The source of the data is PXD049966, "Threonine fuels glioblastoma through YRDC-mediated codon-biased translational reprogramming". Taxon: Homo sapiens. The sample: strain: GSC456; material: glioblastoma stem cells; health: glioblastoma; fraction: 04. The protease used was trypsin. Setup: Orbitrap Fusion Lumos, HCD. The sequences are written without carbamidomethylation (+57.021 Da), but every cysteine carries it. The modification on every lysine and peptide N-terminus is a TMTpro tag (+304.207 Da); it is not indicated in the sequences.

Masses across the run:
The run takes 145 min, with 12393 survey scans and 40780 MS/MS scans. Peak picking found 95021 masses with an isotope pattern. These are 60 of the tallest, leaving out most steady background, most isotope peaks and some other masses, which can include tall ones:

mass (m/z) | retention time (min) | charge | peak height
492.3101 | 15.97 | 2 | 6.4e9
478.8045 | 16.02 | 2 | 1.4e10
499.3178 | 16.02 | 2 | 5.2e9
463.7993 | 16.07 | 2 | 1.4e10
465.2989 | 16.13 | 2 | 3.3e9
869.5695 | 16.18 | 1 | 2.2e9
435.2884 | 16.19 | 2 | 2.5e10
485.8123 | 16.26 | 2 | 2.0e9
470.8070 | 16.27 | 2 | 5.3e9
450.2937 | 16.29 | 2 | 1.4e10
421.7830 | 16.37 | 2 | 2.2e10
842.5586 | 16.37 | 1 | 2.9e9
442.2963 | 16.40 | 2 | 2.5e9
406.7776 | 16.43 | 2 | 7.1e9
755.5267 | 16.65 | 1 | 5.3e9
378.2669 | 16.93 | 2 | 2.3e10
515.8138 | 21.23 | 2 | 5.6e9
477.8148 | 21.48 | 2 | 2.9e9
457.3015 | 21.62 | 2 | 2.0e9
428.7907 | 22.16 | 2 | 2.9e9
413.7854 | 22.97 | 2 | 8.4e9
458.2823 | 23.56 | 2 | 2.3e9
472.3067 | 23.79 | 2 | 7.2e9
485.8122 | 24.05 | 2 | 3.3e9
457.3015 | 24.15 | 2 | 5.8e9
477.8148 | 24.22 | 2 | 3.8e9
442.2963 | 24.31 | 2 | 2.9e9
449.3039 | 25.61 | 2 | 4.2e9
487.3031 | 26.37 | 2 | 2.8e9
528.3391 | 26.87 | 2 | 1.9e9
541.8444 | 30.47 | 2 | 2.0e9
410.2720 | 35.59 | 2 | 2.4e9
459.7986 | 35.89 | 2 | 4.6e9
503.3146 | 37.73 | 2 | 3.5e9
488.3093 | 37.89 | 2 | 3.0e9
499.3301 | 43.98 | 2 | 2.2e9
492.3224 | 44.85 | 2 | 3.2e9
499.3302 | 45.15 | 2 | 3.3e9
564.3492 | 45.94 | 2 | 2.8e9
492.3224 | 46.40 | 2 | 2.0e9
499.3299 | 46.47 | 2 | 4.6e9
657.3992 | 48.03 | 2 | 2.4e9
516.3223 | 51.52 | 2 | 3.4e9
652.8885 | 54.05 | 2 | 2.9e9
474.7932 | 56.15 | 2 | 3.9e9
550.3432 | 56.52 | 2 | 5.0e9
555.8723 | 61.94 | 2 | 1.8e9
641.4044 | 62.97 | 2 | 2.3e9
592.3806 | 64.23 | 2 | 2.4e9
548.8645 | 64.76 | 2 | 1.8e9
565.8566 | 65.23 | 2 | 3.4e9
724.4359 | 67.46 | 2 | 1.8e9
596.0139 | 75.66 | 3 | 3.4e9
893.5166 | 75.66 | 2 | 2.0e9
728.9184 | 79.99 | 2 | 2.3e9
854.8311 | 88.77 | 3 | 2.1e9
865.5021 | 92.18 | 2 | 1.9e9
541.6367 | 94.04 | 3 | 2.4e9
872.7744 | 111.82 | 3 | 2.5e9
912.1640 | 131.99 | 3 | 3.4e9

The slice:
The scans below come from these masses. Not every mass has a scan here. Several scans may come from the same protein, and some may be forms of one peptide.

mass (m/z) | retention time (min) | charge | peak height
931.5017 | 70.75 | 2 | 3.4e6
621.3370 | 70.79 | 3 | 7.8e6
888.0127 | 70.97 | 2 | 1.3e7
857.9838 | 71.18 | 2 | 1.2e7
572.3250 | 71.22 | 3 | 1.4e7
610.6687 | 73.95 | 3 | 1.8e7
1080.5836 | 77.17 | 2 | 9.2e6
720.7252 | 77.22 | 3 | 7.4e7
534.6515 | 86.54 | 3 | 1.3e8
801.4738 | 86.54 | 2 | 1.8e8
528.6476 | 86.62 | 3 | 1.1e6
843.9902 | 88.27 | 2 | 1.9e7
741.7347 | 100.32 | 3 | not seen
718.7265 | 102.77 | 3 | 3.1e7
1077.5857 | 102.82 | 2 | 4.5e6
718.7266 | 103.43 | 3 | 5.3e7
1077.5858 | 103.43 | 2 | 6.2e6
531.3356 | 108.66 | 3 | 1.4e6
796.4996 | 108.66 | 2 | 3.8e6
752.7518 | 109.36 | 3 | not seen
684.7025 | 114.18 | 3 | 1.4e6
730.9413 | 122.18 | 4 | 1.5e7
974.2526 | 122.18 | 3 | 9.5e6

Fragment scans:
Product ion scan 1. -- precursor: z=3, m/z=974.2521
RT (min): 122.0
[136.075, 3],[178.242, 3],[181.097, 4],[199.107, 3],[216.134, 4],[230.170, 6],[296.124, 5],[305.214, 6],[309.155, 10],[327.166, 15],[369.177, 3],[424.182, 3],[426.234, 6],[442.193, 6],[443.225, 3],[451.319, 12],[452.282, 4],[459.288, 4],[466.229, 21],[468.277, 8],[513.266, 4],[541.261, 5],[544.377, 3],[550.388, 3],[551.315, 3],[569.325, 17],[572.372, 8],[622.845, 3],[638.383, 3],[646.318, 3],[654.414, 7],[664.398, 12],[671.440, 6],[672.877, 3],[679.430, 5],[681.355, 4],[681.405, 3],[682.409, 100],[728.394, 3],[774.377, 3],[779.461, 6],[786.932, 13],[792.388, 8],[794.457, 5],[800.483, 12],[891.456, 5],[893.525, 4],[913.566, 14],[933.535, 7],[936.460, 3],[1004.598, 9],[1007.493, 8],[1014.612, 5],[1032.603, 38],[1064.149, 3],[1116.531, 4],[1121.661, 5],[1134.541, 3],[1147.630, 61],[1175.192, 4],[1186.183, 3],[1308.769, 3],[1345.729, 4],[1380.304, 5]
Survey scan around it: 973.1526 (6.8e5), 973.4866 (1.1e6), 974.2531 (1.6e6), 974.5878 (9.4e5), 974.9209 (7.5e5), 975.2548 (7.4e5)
Peptide matches: {"PGIVELPTLEELKVDEVK": "almost certain"}
Protein: NADH dehydrogenase [ubiquinone] 1 alpha subcomplex subunit 8 (NDUFA8, P51970)
Annotated peaks: 451.319 y1; 550.388 y2; 679.430 y3; 794.457 y4; 893.525 y5; 1004.598 y12++; 1175.192 y15++; 459.288 b2; 572.372 b3; 671.440 b4; 800.483 b5; 913.566 b6; 1014.612 b13++; 1064.149 b14++; 1121.661 b15++; 1186.183 b16++; 654.414 y6-H2O++; 544.377 a3; 305.214 tag ion

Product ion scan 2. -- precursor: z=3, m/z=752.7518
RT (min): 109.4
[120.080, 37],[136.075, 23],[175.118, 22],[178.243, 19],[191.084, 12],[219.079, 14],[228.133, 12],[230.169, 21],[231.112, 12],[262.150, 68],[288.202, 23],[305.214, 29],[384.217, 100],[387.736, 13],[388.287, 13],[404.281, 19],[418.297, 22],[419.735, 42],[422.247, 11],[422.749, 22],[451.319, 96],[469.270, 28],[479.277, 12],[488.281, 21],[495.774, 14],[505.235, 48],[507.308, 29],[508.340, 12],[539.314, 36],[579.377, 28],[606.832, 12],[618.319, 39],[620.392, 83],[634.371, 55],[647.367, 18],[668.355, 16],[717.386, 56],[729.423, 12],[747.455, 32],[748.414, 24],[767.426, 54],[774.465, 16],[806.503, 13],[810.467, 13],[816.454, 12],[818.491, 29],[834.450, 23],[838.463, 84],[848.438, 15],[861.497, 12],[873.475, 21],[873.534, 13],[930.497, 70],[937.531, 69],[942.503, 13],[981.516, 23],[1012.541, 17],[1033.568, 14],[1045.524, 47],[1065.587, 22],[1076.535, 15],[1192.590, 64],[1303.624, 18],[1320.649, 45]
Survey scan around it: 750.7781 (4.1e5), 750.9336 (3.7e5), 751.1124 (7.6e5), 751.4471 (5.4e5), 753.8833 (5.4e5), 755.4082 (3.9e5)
Peptide matches: {"SSPATLEM(ox)AIENLQK": "highly likely"}
Protein: DNA-binding protein RFX2 (RFX2, P48378)
Annotated peaks: 451.319 y1; 579.377 y2; 806.503 y4; 479.277 b2; 647.367 b4; 748.414 b5; 861.497 b6; 305.214 tag ion

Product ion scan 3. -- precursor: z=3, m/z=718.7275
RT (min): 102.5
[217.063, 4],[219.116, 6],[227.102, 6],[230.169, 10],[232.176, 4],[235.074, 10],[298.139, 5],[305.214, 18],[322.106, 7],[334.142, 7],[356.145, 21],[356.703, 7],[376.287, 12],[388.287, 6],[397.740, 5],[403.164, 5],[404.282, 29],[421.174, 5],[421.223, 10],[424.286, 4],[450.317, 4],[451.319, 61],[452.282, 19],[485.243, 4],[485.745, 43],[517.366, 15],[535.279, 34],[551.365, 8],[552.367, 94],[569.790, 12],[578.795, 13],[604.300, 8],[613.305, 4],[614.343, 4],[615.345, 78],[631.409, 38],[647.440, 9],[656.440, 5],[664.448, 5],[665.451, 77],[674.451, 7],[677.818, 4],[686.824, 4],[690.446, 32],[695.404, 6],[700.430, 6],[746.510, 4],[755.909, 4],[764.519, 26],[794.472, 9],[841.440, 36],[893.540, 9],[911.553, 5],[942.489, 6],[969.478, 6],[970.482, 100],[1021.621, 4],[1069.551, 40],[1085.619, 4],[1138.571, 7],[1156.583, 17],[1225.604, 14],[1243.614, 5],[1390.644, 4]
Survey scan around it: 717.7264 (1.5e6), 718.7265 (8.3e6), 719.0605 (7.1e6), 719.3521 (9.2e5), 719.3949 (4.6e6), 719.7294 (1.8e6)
Peptide matches: {"FYPEEVSSM(ox)VLTK": "almost certain"}
Protein: Heat shock cognate 71 kDa protein (HSPA8, P11142)
Annotated peaks: 451.319 y1; 552.367 y2; 665.451 y3; 764.519 y4; 911.553 y5; 1085.619 y7; 452.282 b1; 615.345 b2; 841.440 b4; 970.482 b5; 1069.551 b6; 1156.583 b7; 1243.614 b8; 1390.644 b9; 647.440 y3-H2O; 746.510 y4-H2O; 893.540 y5-H2O; 1021.621 y7-CH4SO; 1138.571 b7-H2O; 1225.604 b8-H2O; 424.286 a1; 942.489 a5; 217.063 int SM(ox)-H2O; 227.102 int PE; 235.074 int SM(ox); 322.106 int SSM(ox); 334.142 int SM(ox)V; 356.145 int PEE; 421.174 int VSSM(ox); 305.214 tag ion

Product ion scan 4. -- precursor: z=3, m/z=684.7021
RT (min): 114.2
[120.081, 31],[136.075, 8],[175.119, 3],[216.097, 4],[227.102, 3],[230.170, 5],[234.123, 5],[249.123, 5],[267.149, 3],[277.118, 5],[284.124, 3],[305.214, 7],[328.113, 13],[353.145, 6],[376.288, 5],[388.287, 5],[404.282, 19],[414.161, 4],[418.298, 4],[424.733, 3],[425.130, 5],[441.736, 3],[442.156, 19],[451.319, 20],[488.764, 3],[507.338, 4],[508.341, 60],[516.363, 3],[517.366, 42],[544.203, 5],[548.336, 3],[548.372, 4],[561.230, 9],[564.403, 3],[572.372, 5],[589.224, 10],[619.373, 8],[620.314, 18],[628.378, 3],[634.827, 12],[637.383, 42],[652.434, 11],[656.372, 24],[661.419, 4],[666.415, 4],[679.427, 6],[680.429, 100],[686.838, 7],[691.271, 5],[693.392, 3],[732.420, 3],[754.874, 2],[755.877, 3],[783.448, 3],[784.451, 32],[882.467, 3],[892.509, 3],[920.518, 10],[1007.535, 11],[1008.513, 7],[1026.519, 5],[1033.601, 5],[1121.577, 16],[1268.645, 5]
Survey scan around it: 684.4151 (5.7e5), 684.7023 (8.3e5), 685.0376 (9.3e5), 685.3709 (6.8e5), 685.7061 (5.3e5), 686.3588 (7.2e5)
Peptide matches: none found

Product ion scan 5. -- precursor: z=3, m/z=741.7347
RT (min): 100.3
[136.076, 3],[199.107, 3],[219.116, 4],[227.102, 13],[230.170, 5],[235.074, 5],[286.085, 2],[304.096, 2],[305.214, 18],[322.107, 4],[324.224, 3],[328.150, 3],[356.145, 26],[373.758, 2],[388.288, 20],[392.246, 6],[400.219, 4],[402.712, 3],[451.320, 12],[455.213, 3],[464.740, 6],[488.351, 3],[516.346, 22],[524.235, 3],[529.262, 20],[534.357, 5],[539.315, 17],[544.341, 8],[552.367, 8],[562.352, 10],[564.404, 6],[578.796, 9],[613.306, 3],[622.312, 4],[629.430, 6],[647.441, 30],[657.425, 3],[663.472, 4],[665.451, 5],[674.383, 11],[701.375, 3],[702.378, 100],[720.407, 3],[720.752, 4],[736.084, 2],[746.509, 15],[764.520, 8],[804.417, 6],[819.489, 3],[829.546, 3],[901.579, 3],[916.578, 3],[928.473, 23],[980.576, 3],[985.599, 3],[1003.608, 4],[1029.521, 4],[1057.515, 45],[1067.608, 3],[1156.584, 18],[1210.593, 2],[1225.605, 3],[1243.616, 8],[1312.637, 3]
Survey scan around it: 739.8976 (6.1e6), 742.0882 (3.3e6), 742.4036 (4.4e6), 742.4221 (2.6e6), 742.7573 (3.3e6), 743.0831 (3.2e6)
Peptide matches: no confident match

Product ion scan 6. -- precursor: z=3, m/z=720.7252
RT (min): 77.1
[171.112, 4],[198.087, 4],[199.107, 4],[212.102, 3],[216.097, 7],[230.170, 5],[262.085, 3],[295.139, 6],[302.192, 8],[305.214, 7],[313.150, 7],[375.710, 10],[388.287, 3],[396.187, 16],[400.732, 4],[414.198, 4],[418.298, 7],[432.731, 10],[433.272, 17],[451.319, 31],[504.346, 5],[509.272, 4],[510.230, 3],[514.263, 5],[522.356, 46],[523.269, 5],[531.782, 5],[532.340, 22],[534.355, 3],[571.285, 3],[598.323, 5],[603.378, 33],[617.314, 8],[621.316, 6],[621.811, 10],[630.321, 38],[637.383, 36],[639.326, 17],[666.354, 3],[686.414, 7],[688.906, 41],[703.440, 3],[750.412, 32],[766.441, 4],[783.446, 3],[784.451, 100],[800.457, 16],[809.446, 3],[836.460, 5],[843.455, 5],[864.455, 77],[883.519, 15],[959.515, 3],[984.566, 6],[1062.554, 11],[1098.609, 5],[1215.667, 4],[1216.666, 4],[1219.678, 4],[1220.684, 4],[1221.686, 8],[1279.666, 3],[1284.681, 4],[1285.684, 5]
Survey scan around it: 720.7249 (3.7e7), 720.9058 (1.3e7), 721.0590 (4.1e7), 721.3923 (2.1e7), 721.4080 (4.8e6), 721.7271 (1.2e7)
Peptide matches: {"QVAM(ox)NPTNTVFDAK": "almost certain"}
Protein: Heat shock cognate 71 kDa protein (HSPA8, P11142)
Annotated peaks: 451.319 y1; 522.356 y2; 637.383 y3; 784.451 y4; 883.519 y5; 984.566 y6; 1098.609 y7; 433.272 b1; 532.340 b2; 603.378 b3; 750.412 b4; 864.455 b5; 1062.554 b7; 766.441 y4-H2O; 686.414 b4-CH4SO; 800.457 b5-CH4SO; 504.346 a2; 836.460 a5; 171.112 int VA; 198.087 int TN-H2O; 199.107 int PT; 212.102 int NP; 216.097 int TN; 262.085 int M(ox)N; 295.139 int NPT-H2O; 313.150 int NPT; 414.198 int PTNT; 305.214 tag ion

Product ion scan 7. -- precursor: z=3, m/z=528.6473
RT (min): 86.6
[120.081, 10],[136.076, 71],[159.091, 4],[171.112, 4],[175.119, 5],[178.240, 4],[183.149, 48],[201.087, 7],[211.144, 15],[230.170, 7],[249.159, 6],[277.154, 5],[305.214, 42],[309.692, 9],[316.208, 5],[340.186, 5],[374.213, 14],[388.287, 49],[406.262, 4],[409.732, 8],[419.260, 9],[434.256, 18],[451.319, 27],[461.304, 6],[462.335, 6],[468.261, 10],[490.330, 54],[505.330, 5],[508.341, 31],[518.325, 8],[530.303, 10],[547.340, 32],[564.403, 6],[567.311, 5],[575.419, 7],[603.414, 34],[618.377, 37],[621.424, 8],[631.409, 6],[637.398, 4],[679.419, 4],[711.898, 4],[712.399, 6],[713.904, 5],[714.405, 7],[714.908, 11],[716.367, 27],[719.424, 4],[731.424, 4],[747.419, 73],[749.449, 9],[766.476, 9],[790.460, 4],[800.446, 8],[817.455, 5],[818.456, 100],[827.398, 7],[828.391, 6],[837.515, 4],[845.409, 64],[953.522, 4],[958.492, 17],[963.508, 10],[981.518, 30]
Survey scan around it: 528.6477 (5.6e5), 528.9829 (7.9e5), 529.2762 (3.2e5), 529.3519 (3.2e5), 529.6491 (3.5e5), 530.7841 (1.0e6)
Peptide matches: unidentified

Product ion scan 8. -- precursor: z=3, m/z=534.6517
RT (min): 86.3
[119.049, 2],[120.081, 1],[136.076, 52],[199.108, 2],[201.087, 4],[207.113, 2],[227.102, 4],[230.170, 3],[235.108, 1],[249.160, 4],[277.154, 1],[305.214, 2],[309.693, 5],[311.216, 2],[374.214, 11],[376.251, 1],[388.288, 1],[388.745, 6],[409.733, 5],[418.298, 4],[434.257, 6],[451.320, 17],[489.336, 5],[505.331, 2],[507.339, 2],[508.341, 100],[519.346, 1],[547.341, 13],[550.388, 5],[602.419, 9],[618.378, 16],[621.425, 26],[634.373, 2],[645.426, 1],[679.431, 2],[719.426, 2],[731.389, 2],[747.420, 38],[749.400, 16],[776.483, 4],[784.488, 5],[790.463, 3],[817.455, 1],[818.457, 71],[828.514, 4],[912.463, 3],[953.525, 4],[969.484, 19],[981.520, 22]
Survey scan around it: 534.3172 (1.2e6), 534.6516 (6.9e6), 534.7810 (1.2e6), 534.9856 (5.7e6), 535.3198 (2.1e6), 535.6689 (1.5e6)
Peptide matches: {"EIAEAYLGK": "almost certain"}
Protein: Heat shock cognate 71 kDa protein (HSPA8, P11142)
Annotated peaks: 451.320 y1; 508.341 y2; 621.425 y3; 311.216 y3++; 784.488 y4; 434.257 b1; 547.341 b2; 618.378 b3; 747.420 b4; 818.457 b5; 981.520 b6; 519.346 a2; 719.426 a4; 790.463 a5; 953.525 a6; 201.087 int AE; 207.113 int AY-CO; 235.108 int AY; 249.160 int YL-CO; 277.154 int YL; 136.076 imm(Y); 305.214 tag ion

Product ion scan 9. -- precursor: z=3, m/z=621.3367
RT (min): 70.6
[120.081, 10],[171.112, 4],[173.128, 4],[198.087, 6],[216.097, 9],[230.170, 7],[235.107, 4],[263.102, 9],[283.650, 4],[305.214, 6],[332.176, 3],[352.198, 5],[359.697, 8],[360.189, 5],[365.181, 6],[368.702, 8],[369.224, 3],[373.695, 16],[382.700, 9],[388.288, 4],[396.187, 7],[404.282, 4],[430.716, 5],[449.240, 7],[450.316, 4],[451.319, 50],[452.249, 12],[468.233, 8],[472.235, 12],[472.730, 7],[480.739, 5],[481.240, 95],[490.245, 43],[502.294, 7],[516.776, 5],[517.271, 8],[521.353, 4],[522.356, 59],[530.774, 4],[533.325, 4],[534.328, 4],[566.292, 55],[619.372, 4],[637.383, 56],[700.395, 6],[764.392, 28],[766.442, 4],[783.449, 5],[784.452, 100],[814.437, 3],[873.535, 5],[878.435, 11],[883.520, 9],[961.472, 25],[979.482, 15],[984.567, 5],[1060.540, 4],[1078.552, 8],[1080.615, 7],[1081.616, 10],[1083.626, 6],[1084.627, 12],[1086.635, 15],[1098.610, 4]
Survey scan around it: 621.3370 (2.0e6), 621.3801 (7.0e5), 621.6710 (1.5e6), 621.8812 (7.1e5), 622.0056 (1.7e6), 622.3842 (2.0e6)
Relative to scan 6, this peptide measures about 298.17 Da lighter. Shared peaks include that scan's y1, y2, y3, y4, y5, y6 and y7. Shifted by that mass: that scan's b4 to 452.249 (b1 here), b5 to 566.292 (b2 here), b7 to 764.392 (b4 here).
Peptide matches: {"M(ox)NPTNTVFDAK": "almost certain"}
Protein: Heat shock cognate 71 kDa protein (HSPA8, P11142)
Annotated peaks: 451.319 y1; 522.356 y2; 637.383 y3; 784.452 y4; 883.520 y5; 984.567 y6; 1098.610 y7; 452.249 b1; 566.292 b2; 764.392 b4; 878.435 b5; 979.482 b6; 1078.552 b7; 619.372 y3-H2O; 766.442 y4-H2O; 502.294 b2-CH4SO; 700.395 b4-CH4SO; 814.437 b5-CH4SO; 961.472 b6-H2O; 1060.540 b7-H2O; 198.087 int TN-H2O; 216.097 int TN; 235.107 int FD-CO; 263.102 int FD; 120.081 imm(F); 305.214 tag ion

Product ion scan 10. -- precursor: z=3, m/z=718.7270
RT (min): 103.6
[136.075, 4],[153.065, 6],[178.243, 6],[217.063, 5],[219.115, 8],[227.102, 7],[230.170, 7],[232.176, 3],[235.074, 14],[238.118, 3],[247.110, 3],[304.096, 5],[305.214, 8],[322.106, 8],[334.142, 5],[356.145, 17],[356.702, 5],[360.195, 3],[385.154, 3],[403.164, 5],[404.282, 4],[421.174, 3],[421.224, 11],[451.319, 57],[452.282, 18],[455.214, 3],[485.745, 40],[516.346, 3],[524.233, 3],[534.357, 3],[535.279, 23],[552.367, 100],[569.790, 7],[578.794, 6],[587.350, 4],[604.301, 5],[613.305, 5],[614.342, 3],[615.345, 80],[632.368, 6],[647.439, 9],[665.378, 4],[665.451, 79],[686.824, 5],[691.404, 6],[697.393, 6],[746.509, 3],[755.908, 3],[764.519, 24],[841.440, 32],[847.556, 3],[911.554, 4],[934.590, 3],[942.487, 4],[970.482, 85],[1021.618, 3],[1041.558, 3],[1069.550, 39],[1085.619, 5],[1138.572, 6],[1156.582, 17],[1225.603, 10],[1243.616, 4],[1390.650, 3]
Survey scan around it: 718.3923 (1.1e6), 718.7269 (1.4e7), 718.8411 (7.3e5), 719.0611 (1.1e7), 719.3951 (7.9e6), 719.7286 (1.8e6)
Same precursor as scan 3. Shared peaks include scan 3's b8, b9, y1, y2, y3, y4, y5 and y7.
Peptide matches: {"FYPEEVSSM(ox)VLTK": "almost certain"}
Protein: Heat shock cognate 71 kDa protein (HSPA8, P11142)
Annotated peaks: 451.319 y1; 552.367 y2; 665.451 y3; 764.519 y4; 911.554 y5; 1085.619 y7; 452.282 b1; 615.345 b2; 841.440 b4; 970.482 b5; 1069.550 b6; 1156.582 b7; 1243.616 b8; 1390.650 b9; 534.357 y2-H2O; 647.439 y3-H2O; 746.509 y4-H2O; 847.556 y5-CH4SO; 934.590 y6-CH4SO; 1021.618 y7-CH4SO; 1138.572 b7-H2O; 1225.603 b8-H2O; 587.350 a2; 942.487 a5; 1041.558 a6; 697.393 precursor-CH4SO+++; 217.063 int SM(ox)-H2O; 219.115 int M(ox)V-CO; 227.102 int PE; 235.074 int SM(ox); 247.110 int M(ox)V; 304.096 int SSM(ox)-H2O; 322.106 int SSM(ox); 334.142 int SM(ox)V; 356.145 int PEE; 360.195 int M(ox)VL; 421.174 int VSSM(ox); 455.214 int PEEV; 136.075 imm(Y); 305.214 tag ion

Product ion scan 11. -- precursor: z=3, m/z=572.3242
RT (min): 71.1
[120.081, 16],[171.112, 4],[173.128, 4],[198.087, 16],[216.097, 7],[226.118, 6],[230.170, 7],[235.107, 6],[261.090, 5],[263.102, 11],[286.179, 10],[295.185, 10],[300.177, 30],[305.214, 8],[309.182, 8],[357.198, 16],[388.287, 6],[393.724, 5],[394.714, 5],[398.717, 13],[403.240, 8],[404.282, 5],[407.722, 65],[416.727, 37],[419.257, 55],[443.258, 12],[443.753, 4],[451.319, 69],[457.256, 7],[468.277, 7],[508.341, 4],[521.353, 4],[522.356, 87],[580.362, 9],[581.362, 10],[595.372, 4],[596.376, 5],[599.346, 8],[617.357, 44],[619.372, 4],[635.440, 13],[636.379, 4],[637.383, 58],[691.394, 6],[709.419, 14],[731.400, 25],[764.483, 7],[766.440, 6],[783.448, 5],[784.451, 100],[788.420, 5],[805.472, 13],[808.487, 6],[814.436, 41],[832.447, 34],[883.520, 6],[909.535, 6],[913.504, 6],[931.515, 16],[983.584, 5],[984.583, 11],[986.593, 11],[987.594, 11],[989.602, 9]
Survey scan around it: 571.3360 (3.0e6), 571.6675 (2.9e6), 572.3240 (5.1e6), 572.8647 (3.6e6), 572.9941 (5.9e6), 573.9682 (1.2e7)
Relative to scan 9, this peptide measures about 147.04 Da lighter. Recurring here: scan 9's y1, y2, y3, y4 and y5. Shifted by that mass: that scan's b2 to 419.257 (b1 here), b4 to 617.357 (b3 here), b5 to 731.400 (b4 here), b6 to 832.447 (b5 here), b7 to 931.515 (b6 here).
Peptide matches: {"NPTNTVFDAK": "almost certain"}
Protein: Heat shock cognate 71 kDa protein (HSPA8, P11142)
Annotated peaks: 451.319 y1; 522.356 y2; 637.383 y3; 784.451 y4; 883.520 y5; 419.257 b1; 617.357 b3; 731.400 b4; 832.447 b5; 931.515 b6; 619.372 y3-H2O; 766.440 y4-H2O; 599.346 b3-H2O; 814.436 b5-H2O; 913.504 b6-H2O; 198.087 int TN-H2O; 216.097 int TN; 235.107 int FD-CO; 263.102 int FD; 120.081 imm(F); 305.214 tag ion

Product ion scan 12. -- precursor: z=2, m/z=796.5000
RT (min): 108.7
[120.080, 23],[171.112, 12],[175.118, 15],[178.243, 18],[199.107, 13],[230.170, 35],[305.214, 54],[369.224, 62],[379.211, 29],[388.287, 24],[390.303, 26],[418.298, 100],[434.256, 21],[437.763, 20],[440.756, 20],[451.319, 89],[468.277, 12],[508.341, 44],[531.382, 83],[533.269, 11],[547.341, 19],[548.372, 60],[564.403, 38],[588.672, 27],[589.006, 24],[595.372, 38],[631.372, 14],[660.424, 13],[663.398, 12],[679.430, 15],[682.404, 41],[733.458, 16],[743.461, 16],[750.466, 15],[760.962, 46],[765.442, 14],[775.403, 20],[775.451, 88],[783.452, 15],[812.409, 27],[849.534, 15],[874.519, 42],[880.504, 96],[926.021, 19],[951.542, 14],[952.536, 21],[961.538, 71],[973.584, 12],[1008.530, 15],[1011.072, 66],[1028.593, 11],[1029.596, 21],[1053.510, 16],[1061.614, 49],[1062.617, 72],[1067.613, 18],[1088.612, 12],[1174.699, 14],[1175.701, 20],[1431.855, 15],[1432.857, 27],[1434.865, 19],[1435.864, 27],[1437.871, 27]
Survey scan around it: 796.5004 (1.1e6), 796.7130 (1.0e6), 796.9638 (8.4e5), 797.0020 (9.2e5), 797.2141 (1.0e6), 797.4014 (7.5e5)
Peptide matches: {"IIPDVADLK": "almost certain"}
Protein: Protein EFR3 homolog A (EFR3A, Q14156)
Annotated peaks: 451.319 y1; 564.403 y2; 679.430 y3; 750.466 y4; 849.534 y5; 1061.614 y7; 1174.699 y8; 418.298 b1; 531.382 b2; 743.461 b4; 1028.593 b7; 390.303 a1; 305.214 tag ion; 1175.701 y8 isotope

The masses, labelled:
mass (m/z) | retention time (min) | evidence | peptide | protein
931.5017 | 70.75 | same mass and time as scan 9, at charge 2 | M(ox)NPTNTVFDAK | HSPA8
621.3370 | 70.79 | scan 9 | M(ox)NPTNTVFDAK | HSPA8
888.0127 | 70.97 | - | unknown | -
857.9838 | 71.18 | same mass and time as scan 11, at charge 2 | NPTNTVFDAK | HSPA8
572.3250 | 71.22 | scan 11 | NPTNTVFDAK | HSPA8
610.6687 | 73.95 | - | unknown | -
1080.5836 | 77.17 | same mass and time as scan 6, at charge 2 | QVAM(ox)NPTNTVFDAK | HSPA8
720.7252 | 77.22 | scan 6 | QVAM(ox)NPTNTVFDAK | HSPA8
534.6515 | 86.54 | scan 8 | EIAEAYLGK | HSPA8
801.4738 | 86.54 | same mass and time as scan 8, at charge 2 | EIAEAYLGK | HSPA8
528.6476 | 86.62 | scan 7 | unknown | -
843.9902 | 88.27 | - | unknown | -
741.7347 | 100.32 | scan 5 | unknown | -
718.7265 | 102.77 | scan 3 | FYPEEVSSM(ox)VLTK | HSPA8
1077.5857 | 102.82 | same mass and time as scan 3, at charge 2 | FYPEEVSSM(ox)VLTK | HSPA8
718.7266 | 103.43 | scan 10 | FYPEEVSSM(ox)VLTK | HSPA8
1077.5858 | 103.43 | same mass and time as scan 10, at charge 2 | FYPEEVSSM(ox)VLTK | HSPA8
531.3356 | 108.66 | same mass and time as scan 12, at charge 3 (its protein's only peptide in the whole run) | IIPDVADLK | EFR3A (rests on one peptide)
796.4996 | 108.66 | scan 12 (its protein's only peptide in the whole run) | IIPDVADLK | EFR3A (rests on one peptide)
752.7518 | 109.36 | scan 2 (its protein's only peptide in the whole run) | SSPATLEM(ox)AIENLQK | RFX2 (rests on one peptide)
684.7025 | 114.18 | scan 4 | unknown | -
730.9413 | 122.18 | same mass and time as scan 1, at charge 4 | PGIVELPTLEELKVDEVK | NDUFA8
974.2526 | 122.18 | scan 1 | PGIVELPTLEELKVDEVK | NDUFA8

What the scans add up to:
- Scans 3, 6, 8, 9, 10 and 11: 5 peptides of Heat shock cognate 71 kDa protein (HSPA8, P11142). These scans cover residues 58-71, 114-126 and 129-137 of its 646 residues.